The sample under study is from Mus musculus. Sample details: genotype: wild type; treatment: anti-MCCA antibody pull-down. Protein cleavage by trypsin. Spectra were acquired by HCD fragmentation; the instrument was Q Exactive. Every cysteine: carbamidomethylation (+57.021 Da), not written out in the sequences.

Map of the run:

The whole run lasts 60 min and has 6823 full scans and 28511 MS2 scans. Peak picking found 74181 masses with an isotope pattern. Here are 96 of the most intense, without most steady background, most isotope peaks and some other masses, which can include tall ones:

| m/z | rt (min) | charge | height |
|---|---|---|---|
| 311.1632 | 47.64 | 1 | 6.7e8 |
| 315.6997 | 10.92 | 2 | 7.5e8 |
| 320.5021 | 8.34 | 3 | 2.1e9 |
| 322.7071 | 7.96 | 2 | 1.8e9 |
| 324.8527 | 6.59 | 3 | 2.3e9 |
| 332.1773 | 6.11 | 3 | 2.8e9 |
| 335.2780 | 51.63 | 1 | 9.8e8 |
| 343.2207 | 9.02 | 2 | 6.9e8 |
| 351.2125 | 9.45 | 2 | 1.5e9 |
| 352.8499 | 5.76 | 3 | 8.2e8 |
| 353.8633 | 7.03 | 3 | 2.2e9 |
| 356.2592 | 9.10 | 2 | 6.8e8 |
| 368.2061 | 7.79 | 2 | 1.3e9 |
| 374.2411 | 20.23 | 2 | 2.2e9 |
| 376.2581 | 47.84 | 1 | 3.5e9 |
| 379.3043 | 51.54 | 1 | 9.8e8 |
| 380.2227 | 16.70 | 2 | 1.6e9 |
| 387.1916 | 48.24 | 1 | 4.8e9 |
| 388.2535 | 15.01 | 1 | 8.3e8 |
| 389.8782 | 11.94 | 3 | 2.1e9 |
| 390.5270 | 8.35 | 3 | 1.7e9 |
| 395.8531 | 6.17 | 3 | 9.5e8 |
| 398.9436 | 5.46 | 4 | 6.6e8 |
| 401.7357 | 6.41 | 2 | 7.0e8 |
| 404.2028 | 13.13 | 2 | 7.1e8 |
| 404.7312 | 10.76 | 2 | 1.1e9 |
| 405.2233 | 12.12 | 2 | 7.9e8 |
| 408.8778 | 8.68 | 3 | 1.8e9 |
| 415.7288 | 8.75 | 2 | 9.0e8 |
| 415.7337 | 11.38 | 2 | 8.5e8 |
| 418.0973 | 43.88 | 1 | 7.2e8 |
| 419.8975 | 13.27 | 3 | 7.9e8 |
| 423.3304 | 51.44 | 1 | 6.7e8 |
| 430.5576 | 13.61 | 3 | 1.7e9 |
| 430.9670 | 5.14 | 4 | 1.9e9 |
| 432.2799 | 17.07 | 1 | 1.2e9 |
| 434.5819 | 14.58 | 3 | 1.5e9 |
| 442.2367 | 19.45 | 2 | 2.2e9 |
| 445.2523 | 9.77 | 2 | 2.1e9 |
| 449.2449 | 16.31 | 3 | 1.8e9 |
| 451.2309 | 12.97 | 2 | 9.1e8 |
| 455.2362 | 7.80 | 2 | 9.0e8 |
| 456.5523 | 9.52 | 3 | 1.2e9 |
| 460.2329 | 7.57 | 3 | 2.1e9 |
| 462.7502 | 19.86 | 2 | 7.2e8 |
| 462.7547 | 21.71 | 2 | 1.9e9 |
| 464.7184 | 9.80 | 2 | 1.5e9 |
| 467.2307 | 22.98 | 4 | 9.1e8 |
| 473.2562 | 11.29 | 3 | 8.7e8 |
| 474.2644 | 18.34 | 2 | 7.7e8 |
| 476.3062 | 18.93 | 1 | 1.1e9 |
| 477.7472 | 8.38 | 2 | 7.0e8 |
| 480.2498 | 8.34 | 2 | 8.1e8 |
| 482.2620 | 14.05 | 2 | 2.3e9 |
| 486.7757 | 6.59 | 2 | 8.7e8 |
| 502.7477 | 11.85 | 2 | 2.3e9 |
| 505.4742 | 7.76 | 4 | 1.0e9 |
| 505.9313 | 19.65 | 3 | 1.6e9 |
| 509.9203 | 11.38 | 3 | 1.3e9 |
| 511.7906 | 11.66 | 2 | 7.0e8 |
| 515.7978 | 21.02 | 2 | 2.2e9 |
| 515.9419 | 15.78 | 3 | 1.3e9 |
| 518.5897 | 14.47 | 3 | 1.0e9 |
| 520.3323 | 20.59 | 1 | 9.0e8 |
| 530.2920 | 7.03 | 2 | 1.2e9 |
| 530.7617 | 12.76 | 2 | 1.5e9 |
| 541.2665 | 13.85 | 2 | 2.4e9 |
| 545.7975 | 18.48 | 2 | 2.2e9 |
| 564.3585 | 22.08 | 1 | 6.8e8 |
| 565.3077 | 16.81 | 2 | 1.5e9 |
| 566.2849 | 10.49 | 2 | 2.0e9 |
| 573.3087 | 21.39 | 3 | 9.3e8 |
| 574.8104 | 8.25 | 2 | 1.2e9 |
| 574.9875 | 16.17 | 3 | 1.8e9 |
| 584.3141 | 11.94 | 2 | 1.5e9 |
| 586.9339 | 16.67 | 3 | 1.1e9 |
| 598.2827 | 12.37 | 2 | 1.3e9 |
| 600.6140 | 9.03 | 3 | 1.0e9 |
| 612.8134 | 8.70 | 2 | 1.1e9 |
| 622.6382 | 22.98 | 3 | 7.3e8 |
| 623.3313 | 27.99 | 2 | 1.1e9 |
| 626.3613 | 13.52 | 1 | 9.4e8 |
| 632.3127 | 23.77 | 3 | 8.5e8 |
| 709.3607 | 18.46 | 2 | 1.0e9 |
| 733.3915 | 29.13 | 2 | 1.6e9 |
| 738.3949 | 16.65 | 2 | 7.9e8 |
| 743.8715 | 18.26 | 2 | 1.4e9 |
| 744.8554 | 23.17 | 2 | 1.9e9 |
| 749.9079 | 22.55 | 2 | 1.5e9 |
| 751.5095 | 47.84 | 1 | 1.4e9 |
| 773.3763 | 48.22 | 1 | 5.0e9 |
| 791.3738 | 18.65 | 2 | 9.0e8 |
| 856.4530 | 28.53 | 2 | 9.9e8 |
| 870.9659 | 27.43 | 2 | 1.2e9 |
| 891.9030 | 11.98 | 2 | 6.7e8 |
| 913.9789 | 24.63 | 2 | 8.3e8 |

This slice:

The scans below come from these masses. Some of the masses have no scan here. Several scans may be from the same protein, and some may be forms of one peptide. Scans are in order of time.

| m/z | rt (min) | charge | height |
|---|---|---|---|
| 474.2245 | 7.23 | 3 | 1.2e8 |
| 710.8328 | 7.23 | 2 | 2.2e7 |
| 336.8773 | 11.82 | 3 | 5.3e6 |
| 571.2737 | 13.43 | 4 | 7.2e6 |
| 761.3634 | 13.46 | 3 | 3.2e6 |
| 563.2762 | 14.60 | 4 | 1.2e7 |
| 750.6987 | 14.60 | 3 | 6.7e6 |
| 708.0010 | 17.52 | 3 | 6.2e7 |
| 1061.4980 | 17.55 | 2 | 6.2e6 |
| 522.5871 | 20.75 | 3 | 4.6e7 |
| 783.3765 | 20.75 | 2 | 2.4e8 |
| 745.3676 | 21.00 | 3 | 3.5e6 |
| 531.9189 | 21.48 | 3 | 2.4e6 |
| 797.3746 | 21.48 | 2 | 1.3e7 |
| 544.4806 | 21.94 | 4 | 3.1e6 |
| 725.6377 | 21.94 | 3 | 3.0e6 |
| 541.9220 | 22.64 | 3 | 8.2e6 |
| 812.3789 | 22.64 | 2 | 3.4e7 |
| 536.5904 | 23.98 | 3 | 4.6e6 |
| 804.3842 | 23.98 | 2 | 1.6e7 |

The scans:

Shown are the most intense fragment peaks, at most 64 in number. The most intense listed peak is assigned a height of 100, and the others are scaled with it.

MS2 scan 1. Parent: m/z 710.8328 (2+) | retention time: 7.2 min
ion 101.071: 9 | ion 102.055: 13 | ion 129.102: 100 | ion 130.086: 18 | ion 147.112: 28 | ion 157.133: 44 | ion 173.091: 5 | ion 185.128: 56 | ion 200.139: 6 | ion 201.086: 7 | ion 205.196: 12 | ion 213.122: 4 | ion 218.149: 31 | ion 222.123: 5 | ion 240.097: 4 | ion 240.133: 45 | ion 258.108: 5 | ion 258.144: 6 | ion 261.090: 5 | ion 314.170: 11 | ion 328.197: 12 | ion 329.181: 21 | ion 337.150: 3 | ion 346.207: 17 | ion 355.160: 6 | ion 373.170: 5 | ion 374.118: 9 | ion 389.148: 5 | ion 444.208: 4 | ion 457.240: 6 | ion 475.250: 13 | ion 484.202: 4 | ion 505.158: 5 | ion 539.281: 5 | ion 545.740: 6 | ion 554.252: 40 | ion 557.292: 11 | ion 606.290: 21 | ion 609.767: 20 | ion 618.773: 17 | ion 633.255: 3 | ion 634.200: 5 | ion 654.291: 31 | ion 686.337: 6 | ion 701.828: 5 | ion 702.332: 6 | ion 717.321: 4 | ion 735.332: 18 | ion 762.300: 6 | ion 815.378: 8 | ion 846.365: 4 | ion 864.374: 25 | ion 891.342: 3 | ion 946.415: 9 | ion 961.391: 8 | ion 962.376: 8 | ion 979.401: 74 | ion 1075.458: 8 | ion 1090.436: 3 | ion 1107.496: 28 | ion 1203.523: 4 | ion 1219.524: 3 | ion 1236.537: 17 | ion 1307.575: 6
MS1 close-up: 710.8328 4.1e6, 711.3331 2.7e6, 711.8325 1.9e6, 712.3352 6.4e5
Fragment matches: y1 +K = 147.112, y2 +A = 218.149, y3 +Q = 346.207, y4 +E = 475.250, y5 +M = 606.290, y6 +E = 735.332, y7 +E = 864.374, y8 +D = 979.401, y9 +K = 1107.496, y9(2+) = 554.252, y10 +E = 1236.537, y10(2+) = 618.773, y11 +A = 1307.575, y11(2+) = 654.291, b2 +LA = 185.128, b3 +E = 314.170, b5 +KD = 557.292, b6 +E = 686.337, b7 +E = 815.378, b8 +M = 946.415, b9 +E = 1075.458, b10 +Q = 1203.523, y1-H2O = 129.102, y1-NH3 = 130.086, y2-H2O = 200.139, y3-H2O = 328.197, y3-NH3 = 329.181, y4-H2O = 457.240, y6-H2O = 717.321, y7-H2O = 846.365, y8-H2O = 961.391, y8-NH3 = 962.376, y9-NH3(2+) = 545.740, y10-H2O(2+) = 609.767, b5-H2O = 539.281, a2 = 157.133, prec-H2O(2+) = 701.828, int AE-CO = 173.091, int AE = 201.086, int EQ-H2O = 240.097, int EK-H2O = 240.133, int EQ = 258.108, int EK = 258.144, int EM = 261.090, int EKD-H2O = 355.160, int EKD = 373.170, int DEE = 374.118, int MEQ = 389.148, int AEKD = 444.208, int DEEM = 505.158, immonium Q = 101.071, immonium E = 102.055, prec-H2O(2+) iso1 = 702.332
Assignment: LAEKDEEMEQAK
Confidence in the match: 99%
Source protein: Myosin-6 (Myh6, Q02566) (or a close relative)

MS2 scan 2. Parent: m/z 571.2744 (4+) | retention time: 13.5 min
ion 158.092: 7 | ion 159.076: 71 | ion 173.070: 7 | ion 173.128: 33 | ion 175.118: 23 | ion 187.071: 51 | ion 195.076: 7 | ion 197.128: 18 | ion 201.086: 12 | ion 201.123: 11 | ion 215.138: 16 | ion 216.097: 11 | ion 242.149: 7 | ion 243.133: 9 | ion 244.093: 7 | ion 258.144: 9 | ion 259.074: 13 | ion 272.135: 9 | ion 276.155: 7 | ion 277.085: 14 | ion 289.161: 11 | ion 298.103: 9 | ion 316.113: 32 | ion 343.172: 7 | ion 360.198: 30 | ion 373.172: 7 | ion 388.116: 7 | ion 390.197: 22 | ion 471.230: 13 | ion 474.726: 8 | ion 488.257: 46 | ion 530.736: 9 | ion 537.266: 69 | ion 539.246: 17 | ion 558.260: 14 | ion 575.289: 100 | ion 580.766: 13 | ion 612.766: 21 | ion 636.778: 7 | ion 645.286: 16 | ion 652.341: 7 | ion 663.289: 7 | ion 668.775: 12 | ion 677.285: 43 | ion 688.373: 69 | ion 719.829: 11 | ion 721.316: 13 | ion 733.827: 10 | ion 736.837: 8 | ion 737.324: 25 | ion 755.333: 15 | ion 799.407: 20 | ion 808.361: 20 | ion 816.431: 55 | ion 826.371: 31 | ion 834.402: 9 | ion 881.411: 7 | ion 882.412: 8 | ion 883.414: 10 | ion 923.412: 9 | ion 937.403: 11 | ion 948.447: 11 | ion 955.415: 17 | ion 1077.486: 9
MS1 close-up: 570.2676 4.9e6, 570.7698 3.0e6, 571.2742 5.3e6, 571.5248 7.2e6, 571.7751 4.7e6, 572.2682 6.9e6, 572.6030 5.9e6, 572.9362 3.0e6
Fragment matches: y1 +R = 175.118, y2 +N = 289.161, y3 +A = 360.198, y4 +Q = 488.257, y5 +S = 575.289, y6 +L = 688.373, y7 +Q = 816.431, b6 = 721.316, b7 +L = 834.402, b8 +N = 948.447, b8(2+) = 474.726, b9 +E = 1077.486, b9(2+) = 539.246, b10(2+) +M[Oxidation] = 612.766, b11(2+) +E = 677.285, b12(2+) +I = 733.827, y1-NH3 = 158.092, y2-NH3 = 272.135, y3-NH3 = 343.172, y4-NH3 = 471.230, y5-NH3 = 558.260, y7-NH3 = 799.407, y16-NH3(2+) = 923.412, b9-NH3(2+) = 530.736, b11-NH3(2+) = 668.775, int EG-CO = 159.076, int LS-CO = 173.128, int EG = 187.071, int LS = 201.123, int EI-CO = 215.138, int SQ = 216.097, int IQ = 242.149, int EI = 243.133, int NE = 244.093, int EM[Oxidation]-H2O = 259.074, int EM[Oxidation] = 277.085
Assignment: KKM[Dioxidation]EGDLNEM[Oxidation]EIQLSQANR
Confidence in the match: 85%
Source protein: Myosin-6 (Myh6, Q02566)

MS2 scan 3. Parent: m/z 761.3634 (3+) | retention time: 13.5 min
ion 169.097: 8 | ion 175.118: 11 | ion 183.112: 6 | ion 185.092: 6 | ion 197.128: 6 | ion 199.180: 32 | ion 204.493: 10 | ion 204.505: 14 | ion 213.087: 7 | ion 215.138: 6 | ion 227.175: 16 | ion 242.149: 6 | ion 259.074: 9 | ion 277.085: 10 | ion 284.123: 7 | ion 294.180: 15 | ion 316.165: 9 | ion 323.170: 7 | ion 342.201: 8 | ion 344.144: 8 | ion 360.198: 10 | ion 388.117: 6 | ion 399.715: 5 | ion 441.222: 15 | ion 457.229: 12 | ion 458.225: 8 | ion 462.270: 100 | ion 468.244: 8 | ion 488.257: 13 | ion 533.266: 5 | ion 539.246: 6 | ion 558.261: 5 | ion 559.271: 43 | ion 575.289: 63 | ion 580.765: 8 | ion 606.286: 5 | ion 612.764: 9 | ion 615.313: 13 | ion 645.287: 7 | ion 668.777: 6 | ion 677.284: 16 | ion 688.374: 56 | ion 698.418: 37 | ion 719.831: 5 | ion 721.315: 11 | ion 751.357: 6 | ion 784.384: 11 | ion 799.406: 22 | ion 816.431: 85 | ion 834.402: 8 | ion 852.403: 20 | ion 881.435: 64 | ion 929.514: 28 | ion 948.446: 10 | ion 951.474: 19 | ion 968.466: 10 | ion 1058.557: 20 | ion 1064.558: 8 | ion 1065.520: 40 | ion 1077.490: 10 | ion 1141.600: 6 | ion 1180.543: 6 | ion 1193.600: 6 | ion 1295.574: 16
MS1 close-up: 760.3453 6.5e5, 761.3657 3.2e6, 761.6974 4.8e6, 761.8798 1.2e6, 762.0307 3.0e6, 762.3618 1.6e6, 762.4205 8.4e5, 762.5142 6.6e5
Same neutral mass as scan 2, at another charge and at about the same time. The peaks in common include that scan's b10(2+), b11(2+), y1, y3, y4, y5, y6 and y7.
Fragment matches: y1 +R = 175.118, y3 +AN = 360.198, y4 +Q = 488.257, y5 +S = 575.289, y6 +L = 688.374, y7 +Q = 816.431, y8 +I = 929.514, y9 +E = 1058.557, b5 = 606.286, b6 +D = 721.315, b7 +L = 834.402, b8 +N = 948.446, b9 +E = 1077.490, b9(2+) = 539.246, b10(2+) +M[Oxidation] = 612.764, b11(2+) +E = 677.284, y5-NH3 = 558.261, y7-NH3 = 799.406, y7-H2O(2+) = 399.715, y10-CH4SO = 1141.600, b11-NH3(2+) = 668.777
Assignment: KKM[Dioxidation]EGDLNEM[Oxidation]EIQLSQANR
Confidence in the match: 75%
Source protein: Myosin-6 (Myh6, Q02566), if the peptide is right

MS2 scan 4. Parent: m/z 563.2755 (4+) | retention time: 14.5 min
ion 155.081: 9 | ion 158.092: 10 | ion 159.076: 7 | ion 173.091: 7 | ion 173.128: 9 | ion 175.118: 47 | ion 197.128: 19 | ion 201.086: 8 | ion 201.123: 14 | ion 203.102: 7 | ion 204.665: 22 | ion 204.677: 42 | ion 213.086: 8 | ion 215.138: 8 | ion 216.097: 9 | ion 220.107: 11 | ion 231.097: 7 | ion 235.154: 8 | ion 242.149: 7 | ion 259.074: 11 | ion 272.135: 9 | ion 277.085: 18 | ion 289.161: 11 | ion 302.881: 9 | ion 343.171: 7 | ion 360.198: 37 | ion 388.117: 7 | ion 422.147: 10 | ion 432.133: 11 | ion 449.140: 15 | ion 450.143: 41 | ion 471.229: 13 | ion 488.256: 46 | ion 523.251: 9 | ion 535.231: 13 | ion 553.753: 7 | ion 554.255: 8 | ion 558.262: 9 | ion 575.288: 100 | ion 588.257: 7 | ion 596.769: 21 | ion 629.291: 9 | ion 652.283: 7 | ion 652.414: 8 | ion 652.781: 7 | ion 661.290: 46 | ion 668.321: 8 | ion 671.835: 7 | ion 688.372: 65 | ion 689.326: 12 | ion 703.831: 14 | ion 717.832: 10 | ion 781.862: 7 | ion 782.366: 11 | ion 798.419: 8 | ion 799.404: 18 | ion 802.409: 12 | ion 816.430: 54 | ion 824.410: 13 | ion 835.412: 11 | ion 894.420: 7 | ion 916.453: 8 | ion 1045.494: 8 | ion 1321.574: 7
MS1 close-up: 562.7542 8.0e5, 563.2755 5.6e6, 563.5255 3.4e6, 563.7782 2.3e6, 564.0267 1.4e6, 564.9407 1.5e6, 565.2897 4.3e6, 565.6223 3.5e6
Against scan 2, this peptide measures about 32.00 Da lighter. The peaks in common include scan 2's y1, y2, y3, y4, y5, y6 and y7. Moved by the same mass, divided by the ion's charge: that scan's b6 to 689.326, b7 to 802.409, b8 to 916.453, b9 to 1045.494, b9(2+) to 523.251.
Fragment matches: y1 +R = 175.118, y2 +N = 289.161, y3 +A = 360.198, y4 +Q = 488.256, y5 +S = 575.288, y6 +L = 688.372, y7 +Q = 816.430, b6 = 689.326, b7 +L = 802.409, b8 +N = 916.453, b9 +E = 1045.494, b9(2+) = 523.251, b10(2+) +M[Oxidation] = 596.769, b11 +E = 1321.574, b11(2+) = 661.290, b12(2+) +I = 717.832, b13(2+) +Q = 781.862, y1-NH3 = 158.092, y2-NH3 = 272.135, y3-NH3 = 343.171, y4-NH3 = 471.229, y5-NH3 = 558.262, y7-H2O = 798.419, y7-NH3 = 799.404, b10-NH3(2+) = 588.257, b11-H2O(2+) = 652.283, b11-NH3(2+) = 652.781, int LS-CO = 173.128, int LS = 201.123, int SQ = 216.097, int IQ = 242.149, int EM[Oxidation]-H2O = 259.074, int EM[Oxidation] = 277.085, b13(2+) iso1 = 782.366
Assignment: KKMEGDLNEM[Oxidation]EIQLSQANR
Confidence in the match: 99%
Source protein: Myosin-6 (Myh6, Q02566)

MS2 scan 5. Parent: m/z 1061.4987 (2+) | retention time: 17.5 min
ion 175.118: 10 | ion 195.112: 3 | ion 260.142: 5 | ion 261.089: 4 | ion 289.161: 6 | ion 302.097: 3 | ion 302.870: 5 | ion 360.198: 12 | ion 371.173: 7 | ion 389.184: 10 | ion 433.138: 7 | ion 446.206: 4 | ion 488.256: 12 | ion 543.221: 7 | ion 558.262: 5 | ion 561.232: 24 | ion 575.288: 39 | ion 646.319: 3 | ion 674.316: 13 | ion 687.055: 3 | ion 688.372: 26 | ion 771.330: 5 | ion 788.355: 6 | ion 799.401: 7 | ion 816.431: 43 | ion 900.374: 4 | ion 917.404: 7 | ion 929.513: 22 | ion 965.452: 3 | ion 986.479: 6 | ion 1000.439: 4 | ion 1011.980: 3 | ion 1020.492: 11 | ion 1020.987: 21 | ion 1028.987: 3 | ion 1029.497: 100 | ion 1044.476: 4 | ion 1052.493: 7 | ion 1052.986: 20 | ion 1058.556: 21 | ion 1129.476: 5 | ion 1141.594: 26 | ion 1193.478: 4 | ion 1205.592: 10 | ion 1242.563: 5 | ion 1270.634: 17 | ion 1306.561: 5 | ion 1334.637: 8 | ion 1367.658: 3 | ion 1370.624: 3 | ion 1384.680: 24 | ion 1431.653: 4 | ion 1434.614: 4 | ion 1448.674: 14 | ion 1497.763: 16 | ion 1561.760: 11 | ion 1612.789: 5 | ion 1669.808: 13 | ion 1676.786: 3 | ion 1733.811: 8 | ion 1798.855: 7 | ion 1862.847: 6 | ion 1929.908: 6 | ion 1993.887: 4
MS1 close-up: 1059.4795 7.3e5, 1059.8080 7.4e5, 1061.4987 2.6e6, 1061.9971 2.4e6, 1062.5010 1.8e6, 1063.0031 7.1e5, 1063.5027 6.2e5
Relative to scan 4, this peptide measures about 128.09 Da lighter. Recurring here: scan 4's y1, y2, y3, y4, y5, y6 and y7. Shifted by that mass: that scan's b6 to 561.232 (b5 here), b7 to 674.316 (b6 here), b8 to 788.355 (b7 here), b9 to 917.404 (b8 here), b11 to 1193.478 (b10 here).
Fragment matches: y1 +R = 175.118, y2 +N = 289.161, y3 +A = 360.198, y4 +Q = 488.256, y5 +S = 575.288, y6 +L = 688.372, y7 +Q = 816.431, y8 +I = 929.513, y9 +E = 1058.556, y10 +M[Oxidation] = 1205.592, y11 +E = 1334.637, y12 +N = 1448.674, y13 +L = 1561.760, y14 +D = 1676.786, y15 +G = 1733.811, y16 +E = 1862.847, y17 +M = 1993.887, b2 +KM = 260.142, b3 +E = 389.184, b4 +G = 446.206, b5 +D = 561.232, b6 +L = 674.316, b7 +N = 788.355, b8 +E = 917.404, b10 +M[Oxidation]E = 1193.478, b11 +I = 1306.561, b12 +Q = 1434.614, y5-NH3 = 558.262, y7-NH3 = 799.401, y10-CH4SO = 1141.594, y11-CH4SO = 1270.634, y12-CH4SO = 1384.680, y12-NH3 = 1431.653, y13-CH4SO = 1497.763, y14-CH4SO = 1612.789, y15-CH4SO = 1669.808, y16-CH4SO = 1798.855, b3-H2O = 371.173, b5-H2O = 543.221, b7-NH3 = 771.330, b8-NH3 = 900.374, b9-CH4SO = 1000.439, b10-CH4SO = 1129.476, b11-CH4SO = 1242.563, b12-CH4SO = 1370.624, a6 = 646.319, prec-CH4SO(2+) = 1029.497, prec-H2O(2+) = 1052.493, prec-NH3(2+) = 1052.986, int ME = 261.089, int EGD = 302.097, int MEGD = 433.138
Assignment: KMEGDLNEM[Oxidation]EIQLSQANR
Confidence in the match: 99%
Source protein: Myosin-6 (Myh6, Q02566)

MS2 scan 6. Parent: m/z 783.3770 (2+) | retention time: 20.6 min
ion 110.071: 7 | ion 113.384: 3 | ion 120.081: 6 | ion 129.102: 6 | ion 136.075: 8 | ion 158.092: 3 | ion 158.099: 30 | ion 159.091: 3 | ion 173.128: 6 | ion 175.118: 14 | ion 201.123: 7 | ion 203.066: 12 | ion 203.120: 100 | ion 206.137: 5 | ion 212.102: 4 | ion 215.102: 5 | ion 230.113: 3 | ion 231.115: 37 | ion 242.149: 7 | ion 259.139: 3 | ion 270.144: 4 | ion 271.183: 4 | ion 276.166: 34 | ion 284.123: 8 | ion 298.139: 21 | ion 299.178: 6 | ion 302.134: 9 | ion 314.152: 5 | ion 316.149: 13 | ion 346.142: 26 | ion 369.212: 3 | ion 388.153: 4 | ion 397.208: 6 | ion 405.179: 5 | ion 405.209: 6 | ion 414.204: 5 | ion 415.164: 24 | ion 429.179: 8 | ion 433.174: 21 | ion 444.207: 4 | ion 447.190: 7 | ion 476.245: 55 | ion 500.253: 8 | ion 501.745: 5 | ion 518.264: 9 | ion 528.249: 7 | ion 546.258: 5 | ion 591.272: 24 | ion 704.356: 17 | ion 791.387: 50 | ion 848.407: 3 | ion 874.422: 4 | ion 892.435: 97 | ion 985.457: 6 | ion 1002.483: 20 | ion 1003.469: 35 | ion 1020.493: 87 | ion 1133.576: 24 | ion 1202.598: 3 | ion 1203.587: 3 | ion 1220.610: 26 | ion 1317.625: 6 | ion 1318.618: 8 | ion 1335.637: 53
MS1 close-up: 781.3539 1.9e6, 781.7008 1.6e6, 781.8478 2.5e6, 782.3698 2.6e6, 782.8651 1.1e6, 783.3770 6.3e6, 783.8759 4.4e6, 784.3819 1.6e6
Fragment matches: y1 +R = 175.118, y2 +T = 276.166, y3 +E = 405.209, y4 +A = 476.245, y5 +D = 591.272, y6 +L = 704.356, y7 +S = 791.387, y8 +T = 892.435, y9 +Q = 1020.493, y10 +L = 1133.576, y11 +S = 1220.610, y12 +D = 1335.637, b2 +MV = 231.115, b3 +D = 346.142, b4 +S = 433.174, b5 +L = 546.258, y1-NH3 = 158.092, y2-NH3 = 259.139, y8-H2O = 874.422, y9-H2O = 1002.483, y9-NH3 = 1003.469, y9-H2O(2+) = 501.745, y11-H2O = 1202.598, y11-NH3 = 1203.587, y12-H2O = 1317.625, y12-NH3 = 1318.618, b4-H2O = 415.164, b5-H2O = 528.249, a2 = 203.120, a4 = 405.179, a5 = 518.264, int SL-CO = 173.128, int SL = 201.123, int DS = 203.066, int QT-H2O = 212.102, int VD = 215.102, int QT = 230.113, int LQ = 242.149, int VDS-H2O = 284.123, int DSL-H2O = 298.139, int VDS = 302.134, int DSL = 316.149, int DSLQ = 444.207
Assignment: MVDSLQTSLDAETR
Confidence in the match: 99%
Source protein: Myosin-6 (Myh6, Q02566) (or a close relative)

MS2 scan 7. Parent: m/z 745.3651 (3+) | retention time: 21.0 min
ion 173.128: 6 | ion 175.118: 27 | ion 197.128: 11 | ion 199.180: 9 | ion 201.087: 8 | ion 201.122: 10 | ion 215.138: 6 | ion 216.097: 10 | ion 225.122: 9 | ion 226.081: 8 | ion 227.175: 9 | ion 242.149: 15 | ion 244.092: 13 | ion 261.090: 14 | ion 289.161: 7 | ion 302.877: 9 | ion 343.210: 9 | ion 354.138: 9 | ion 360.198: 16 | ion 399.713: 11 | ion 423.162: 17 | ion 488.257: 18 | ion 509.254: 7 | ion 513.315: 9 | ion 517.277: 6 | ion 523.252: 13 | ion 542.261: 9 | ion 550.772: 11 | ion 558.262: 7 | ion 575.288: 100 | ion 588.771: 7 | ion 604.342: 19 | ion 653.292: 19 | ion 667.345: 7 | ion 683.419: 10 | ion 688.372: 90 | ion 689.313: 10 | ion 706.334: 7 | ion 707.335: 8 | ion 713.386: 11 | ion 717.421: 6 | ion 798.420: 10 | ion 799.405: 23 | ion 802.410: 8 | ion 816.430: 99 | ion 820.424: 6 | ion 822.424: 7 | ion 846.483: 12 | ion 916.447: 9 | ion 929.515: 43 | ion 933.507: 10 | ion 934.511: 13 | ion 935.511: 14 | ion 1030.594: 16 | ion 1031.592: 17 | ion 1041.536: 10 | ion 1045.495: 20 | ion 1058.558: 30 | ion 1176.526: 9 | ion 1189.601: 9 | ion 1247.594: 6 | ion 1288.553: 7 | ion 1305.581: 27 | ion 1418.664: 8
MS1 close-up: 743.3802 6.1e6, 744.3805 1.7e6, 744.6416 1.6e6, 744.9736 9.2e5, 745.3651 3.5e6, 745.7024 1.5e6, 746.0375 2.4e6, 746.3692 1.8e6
Relative to scan 4, the neutral mass is about 16.00 Da lighter. The peaks in common include that scan's b9(2+), y1, y2, y3, y4, y5, y6 and y7. Moved by the same mass, divided by the ion's charge: that scan's b10(2+) to 588.771, b11 to 1305.581, b11(2+) to 653.292.
Fragment matches: y1 +R = 175.118, y2 +N = 289.161, y3 +A = 360.198, y4 +Q = 488.257, y5 +S = 575.288, y6 +L = 688.372, y7 +Q = 816.430, y8 +I = 929.515, y9 +E = 1058.558, y10 +M = 1189.601, b4 = 517.277, b7 +GDL = 802.410, b8 +N = 916.447, b9 +E = 1045.495, b9(2+) = 523.252, b10 +M = 1176.526, b10(2+) = 588.771, b11 +E = 1305.581, b11(2+) = 653.292, b12 +I = 1418.664, y5-NH3 = 558.262, y7-H2O = 798.420, y7-NH3 = 799.405, y7-H2O(2+) = 399.713, y9-NH3 = 1041.536, b11-NH3 = 1288.553, int SQ = 216.097, int NE-H2O = 226.081, int IQ = 242.149, int NE = 244.092, int ME = 261.090
Assignment: KKMEGDLNEMEIQLSQANR
Confidence in the match: 99%
Source protein: Myosin-6 (Myh6, Q02566)
Another precursor seems to contribute: VTAENEYGIGLPAR/2 at m/z 745.39, with b2 = 201.122, y3 = 343.210, y5 = 513.315, y7 = 683.419, y8 = 846.483

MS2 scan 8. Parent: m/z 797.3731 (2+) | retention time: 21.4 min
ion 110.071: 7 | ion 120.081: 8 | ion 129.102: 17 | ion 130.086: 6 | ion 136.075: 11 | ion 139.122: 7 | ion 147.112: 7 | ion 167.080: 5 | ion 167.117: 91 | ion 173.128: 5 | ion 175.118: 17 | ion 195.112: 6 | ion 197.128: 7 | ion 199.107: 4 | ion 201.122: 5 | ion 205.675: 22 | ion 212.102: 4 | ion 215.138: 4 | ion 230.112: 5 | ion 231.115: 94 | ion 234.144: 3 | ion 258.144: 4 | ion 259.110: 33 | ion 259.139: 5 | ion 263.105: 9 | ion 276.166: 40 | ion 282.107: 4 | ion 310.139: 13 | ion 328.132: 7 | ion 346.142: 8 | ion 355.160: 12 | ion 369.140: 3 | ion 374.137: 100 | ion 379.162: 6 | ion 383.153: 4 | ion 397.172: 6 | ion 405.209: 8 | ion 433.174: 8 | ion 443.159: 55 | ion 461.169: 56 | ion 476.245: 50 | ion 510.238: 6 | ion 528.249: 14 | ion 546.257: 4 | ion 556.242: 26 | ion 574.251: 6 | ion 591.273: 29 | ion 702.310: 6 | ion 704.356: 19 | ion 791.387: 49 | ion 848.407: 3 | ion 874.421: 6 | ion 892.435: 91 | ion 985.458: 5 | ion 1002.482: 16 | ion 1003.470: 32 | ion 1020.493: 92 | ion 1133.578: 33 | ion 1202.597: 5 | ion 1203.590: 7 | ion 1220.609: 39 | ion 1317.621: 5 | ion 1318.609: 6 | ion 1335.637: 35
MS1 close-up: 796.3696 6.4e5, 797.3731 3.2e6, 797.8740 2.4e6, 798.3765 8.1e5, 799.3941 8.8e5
Against scan 6, the neutral mass is about 27.99 Da heavier. Recurring here: scan 6's y5, y6, y7, y8, y9, y10, y11 and y12. Shifted by that mass: that scan's b2 to 259.110, b3 to 374.137, b4 to 461.169, b5 to 574.251.
Fragment matches: y1 +R = 175.118, y2 +T = 276.166, y3 +E = 405.209, y4 +A = 476.245, y5 +D = 591.273, y6 +L = 704.356, y7 +S = 791.387, y8 +T = 892.435, y9 +Q = 1020.493, y10 +L = 1133.578, y11 +S = 1220.609, y12 +D = 1335.637, b2 +[Formyl]-MV = 259.110, b3 +D = 374.137, b4 +S = 461.169, b5 +L = 574.251, b6 +Q = 702.310, b9 +TSL = 1003.470, y2-NH3 = 259.139, y8-H2O = 874.421, y9-H2O = 1002.482, y11-H2O = 1202.597, y11-NH3 = 1203.590, y12-H2O = 1317.621, b4-H2O = 443.159, b5-H2O = 556.242, b9-H2O = 985.458, a2 = 231.115, a3 = 346.142, a4 = 433.174, a5 = 546.257, int SL-CO = 173.128, int SL = 201.122, int QT-H2O = 212.102, int QT = 230.112
Assignment: [Formyl]-MVDSLQTSLDAETR
Confidence in the match: 85%
Source protein: Myosin-6 (Myh6, Q02566) (or a close relative)

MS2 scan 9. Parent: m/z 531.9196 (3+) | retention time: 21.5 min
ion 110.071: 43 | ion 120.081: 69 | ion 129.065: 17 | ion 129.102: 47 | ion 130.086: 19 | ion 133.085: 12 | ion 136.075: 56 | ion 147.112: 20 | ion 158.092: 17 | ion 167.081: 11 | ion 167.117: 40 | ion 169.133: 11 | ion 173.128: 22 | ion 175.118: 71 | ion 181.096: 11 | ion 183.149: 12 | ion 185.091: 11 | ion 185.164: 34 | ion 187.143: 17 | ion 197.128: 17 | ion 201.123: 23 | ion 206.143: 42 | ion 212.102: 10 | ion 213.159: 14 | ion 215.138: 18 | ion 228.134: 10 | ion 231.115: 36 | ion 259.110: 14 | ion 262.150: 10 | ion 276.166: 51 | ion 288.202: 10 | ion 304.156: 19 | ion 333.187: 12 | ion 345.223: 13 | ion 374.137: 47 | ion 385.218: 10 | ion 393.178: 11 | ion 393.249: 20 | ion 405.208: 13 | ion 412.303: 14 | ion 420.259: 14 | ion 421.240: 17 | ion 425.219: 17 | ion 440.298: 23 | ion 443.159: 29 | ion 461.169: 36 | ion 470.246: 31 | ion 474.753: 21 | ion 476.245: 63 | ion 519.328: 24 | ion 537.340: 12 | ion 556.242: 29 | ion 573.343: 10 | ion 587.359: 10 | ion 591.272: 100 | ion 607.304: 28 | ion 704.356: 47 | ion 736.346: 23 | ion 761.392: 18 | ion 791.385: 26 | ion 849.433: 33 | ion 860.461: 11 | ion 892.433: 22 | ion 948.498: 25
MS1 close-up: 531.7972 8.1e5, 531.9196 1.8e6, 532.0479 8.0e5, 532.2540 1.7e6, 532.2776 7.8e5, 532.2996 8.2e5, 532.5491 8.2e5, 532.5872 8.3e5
The same neutral mass as scan 8, at another charge and at about the same time. Shared peaks include that scan's y1, y2, y3, y4, y5, y6, y7 and y8.
Fragment matches: y1 +R = 175.118, y2 +T = 276.166, y3 +E = 405.208, y4 +A = 476.245, y5 +D = 591.272, y6 +L = 704.356, y7 +S = 791.385, y8 +T = 892.433, b2 +[Formyl]-MV = 259.110, b3 +D = 374.137, b4 +S = 461.169, y1-NH3 = 158.092, b4-H2O = 443.159, b5-H2O = 556.242, a2 = 231.115
Assignment: [Formyl]-MVDSLQTSLDAETR
Confidence in the match: 85%
Source protein: Myosin-6 (Myh6, Q02566) (or a close relative)

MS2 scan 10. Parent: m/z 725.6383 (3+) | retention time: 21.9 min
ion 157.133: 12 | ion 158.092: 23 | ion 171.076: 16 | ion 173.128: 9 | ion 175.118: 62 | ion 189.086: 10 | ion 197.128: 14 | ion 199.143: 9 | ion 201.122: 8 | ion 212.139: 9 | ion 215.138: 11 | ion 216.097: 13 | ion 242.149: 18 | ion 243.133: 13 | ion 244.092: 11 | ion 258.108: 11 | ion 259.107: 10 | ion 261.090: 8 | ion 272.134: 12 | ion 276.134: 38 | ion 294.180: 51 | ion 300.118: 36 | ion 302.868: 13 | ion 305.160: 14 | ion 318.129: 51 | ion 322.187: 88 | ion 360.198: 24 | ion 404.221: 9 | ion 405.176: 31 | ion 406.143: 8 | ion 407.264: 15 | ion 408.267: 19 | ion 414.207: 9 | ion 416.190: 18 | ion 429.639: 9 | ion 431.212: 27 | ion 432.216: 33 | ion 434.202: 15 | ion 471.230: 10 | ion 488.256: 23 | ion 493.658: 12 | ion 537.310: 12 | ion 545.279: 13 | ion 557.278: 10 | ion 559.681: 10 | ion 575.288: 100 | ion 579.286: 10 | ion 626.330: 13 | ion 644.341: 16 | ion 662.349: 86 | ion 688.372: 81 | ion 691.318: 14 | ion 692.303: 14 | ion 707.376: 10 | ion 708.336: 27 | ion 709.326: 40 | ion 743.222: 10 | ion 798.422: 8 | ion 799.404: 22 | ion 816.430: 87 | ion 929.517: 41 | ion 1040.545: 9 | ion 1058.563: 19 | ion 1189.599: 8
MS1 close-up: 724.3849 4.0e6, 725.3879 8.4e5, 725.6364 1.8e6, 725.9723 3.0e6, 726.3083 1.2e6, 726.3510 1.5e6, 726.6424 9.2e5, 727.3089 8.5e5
Against scan 5, the neutral mass is about 52.91 Da heavier. Shared peaks include that scan's y1, y3, y4, y5, y6, y7, y8 and y9.
Fragment matches: y1 +R = 175.118, y3 +AN = 360.198, y4 +Q = 488.256, y5 +S = 575.288, y6 +L = 688.372, y7 +Q = 816.430, y8 +I = 929.517, y9 +E = 1058.563, y10 +M = 1189.599, b2 +KM[Oxidation] = 276.134, b3 +E = 405.176, b6 +GD[Cation:Fe]L = 743.222, b8(2+) +NE = 493.658, y1-NH3 = 158.092, y2-NH3 = 272.134, y4-NH3 = 471.230, y5-H2O = 557.278, y7-H2O = 798.422, y7-NH3 = 799.404, y9-H2O = 1040.545, y12-NH3(2+) = 708.336, b2-CH4SO = 212.139, b2-NH3 = 259.107, int LS-CO = 173.128, int LS = 201.122, int EI-CO = 215.138, int SQ = 216.097, int IQ = 242.149, int EI = 243.133, int NE = 244.092, int EM = 261.090
Assignment: KM[Oxidation]EGDLNEMEIQLSQANR and an iron(III) ion in place of three protons (+52.911 Da), position not fixed by the fragments
Confidence in the match: 90%
Source protein: Myosin-6 (Myh6, Q02566)

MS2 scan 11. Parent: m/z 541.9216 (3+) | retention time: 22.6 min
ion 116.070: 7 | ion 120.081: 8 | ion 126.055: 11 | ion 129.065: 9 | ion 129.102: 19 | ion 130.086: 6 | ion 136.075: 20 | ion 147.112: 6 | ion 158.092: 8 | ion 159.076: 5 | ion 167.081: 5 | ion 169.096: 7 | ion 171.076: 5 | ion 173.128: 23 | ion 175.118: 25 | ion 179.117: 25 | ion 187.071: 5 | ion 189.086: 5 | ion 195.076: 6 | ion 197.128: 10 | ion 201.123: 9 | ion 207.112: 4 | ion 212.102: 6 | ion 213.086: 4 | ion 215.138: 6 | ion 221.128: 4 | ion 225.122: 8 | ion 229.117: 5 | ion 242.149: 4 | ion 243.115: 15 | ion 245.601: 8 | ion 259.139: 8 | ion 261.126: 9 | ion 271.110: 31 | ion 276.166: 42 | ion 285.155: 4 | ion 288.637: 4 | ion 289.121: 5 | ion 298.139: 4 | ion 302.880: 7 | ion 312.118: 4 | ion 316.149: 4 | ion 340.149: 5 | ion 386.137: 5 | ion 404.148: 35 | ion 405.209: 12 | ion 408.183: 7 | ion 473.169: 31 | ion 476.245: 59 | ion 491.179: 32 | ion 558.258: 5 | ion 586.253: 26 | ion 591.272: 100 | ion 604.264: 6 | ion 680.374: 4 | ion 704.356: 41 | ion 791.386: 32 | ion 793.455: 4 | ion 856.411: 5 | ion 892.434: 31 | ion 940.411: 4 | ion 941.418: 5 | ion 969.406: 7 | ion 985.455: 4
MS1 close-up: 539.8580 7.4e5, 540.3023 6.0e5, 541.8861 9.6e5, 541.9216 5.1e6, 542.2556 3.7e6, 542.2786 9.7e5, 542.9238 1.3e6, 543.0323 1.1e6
Against scan 6, this peptide measures about 58.00 Da heavier. The peaks in common include scan 6's y1, y2, y3, y4, y5, y6, y7 and y8. Shifted by that mass: that scan's b2 to 289.121, b3 to 404.148, b4 to 491.179, b5 to 604.264.
Fragment matches: y1 +R = 175.118, y2 +T = 276.166, y3 +E = 405.209, y4 +A = 476.245, y5 +D = 591.272, y6 +L = 704.356, y7 +S = 791.386, y8 +T = 892.434, b2 +[Acetyl]-M[Oxidation]V = 289.121, b3 +D = 404.148, b4 +S = 491.179, b5 +L = 604.264, y1-NH3 = 158.092, y2-NH3 = 259.139, b2-CH4SO = 225.122, b2-H2O = 271.110, b3-CH4SO = 340.149, b3-H2O = 386.137, b4-H2O = 473.169, b5-H2O = 586.253, a2 = 261.126, int DA-CO = 159.076, int TS-H2O = 171.076, int SL-CO = 173.128, int DA = 187.071, int TS = 189.086, int SL = 201.123, int LD = 229.117, int LQ = 242.149, int DSL-H2O = 298.139, int DSL = 316.149
Assignment: [Acetyl]-M[Oxidation]VDSLQTSLDAETR
Confidence in the match: 85%
Source protein: Myosin-6 (Myh6, Q02566) (or a close relative)

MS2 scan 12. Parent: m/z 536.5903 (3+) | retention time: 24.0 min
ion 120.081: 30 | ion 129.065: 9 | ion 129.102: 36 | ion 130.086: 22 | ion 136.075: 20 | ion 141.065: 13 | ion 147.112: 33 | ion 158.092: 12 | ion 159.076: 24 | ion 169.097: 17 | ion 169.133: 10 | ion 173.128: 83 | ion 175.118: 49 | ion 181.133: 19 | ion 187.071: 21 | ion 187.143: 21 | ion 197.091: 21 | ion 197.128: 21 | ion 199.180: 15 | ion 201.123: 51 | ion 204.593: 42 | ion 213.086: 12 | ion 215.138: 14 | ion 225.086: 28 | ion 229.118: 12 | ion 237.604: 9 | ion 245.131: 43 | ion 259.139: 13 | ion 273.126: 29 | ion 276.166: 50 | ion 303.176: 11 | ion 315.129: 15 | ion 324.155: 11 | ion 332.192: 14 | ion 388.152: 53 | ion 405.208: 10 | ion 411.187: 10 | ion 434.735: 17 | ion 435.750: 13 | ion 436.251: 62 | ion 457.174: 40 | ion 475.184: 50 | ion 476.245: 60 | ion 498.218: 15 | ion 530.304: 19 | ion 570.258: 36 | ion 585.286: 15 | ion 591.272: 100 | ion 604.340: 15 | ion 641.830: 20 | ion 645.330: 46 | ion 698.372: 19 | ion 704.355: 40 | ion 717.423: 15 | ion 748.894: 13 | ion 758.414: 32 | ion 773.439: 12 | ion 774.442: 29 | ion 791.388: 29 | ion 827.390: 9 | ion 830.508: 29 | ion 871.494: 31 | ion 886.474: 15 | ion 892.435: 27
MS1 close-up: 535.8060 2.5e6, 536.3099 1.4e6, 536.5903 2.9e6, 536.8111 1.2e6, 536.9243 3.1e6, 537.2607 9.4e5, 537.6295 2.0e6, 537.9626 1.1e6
Compared with scan 11, this peptide measures about 15.99 Da lighter. Shared peaks include that scan's y1, y2, y3, y4, y5, y6, y7 and y8. Moved by the same mass: that scan's b2 to 273.126, b3 to 388.152, b4 to 475.184.
Fragment matches: y1 +R = 175.118, y2 +T = 276.166, y3 +E = 405.208, y4 +A = 476.245, y5 +D = 591.272, y6 +L = 704.355, y7 +S = 791.388, y8 +T = 892.435, b2 +[Acetyl]-MV = 273.126, b3 +D = 388.152, b4 +S = 475.184, y1-NH3 = 158.092, y2-NH3 = 259.139, b4-H2O = 457.174, b5-H2O = 570.258, a2 = 245.131
Assignment: [Acetyl]-MVDSLQTSLDAETR
Confidence in the match: 90%
Source protein: Myosin-6 (Myh6, Q02566) (or a close relative)

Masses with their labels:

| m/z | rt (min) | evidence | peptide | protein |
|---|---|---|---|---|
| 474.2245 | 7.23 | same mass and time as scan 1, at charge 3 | LAEKDEEMEQAK | Myh6 (or a close relative) |
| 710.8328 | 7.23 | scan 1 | LAEKDEEMEQAK | Myh6 (or a close relative) |
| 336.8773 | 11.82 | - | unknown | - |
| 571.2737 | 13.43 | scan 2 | KKM[Dioxidation]EGDLNEM[Oxidation]EIQLSQANR | Myh6 |
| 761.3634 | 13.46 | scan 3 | KKM[Dioxidation]EGDLNEM[Oxidation]EIQLSQANR (uncertain) | Myh6, if the peptide is right |
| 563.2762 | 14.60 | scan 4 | KKMEGDLNEM[Oxidation]EIQLSQANR | Myh6 |
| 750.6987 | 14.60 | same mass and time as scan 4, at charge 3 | KKMEGDLNEM[Oxidation]EIQLSQANR | Myh6 |
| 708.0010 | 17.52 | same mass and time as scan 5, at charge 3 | KMEGDLNEM[Oxidation]EIQLSQANR | Myh6 |
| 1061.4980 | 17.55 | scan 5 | KMEGDLNEM[Oxidation]EIQLSQANR | Myh6 |
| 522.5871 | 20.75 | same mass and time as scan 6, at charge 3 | MVDSLQTSLDAETR | Myh6 (or a close relative) |
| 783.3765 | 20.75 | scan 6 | MVDSLQTSLDAETR | Myh6 (or a close relative) |
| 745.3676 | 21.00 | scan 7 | KKMEGDLNEMEIQLSQANR | Myh6 |
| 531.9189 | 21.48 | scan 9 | [Formyl]-MVDSLQTSLDAETR | Myh6 (or a close relative) |
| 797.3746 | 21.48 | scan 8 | [Formyl]-MVDSLQTSLDAETR | Myh6 (or a close relative) |
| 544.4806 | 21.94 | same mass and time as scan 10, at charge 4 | KM[Oxidation]EGDLNEMEIQLSQANR and an iron(III) ion in place of three protons (+52.911 Da), position not fixed by the fragments | Myh6 |
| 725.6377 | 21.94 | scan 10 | KM[Oxidation]EGDLNEMEIQLSQANR and an iron(III) ion in place of three protons (+52.911 Da), position not fixed by the fragments | Myh6 |
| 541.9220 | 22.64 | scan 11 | [Acetyl]-M[Oxidation]VDSLQTSLDAETR | Myh6 (or a close relative) |
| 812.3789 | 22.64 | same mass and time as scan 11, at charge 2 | [Acetyl]-M[Oxidation]VDSLQTSLDAETR | Myh6 (or a close relative) |
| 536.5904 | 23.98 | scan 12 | [Acetyl]-MVDSLQTSLDAETR | Myh6 (or a close relative) |
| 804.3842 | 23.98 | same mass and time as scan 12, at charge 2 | [Acetyl]-MVDSLQTSLDAETR | Myh6 (or a close relative) |

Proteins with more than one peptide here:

- Scans 1, 2, 4, 5, 6, 7, 8, 9, 10, 11 and 12: 4 peptides of Myosin-6 (Myh6, Q02566). These scans cover residues 1578-1589, 1595-1608 and 1618-1636 of its 1938 residues. 2 of the peptides could also come from a close relative. Scan 3 may belong here too.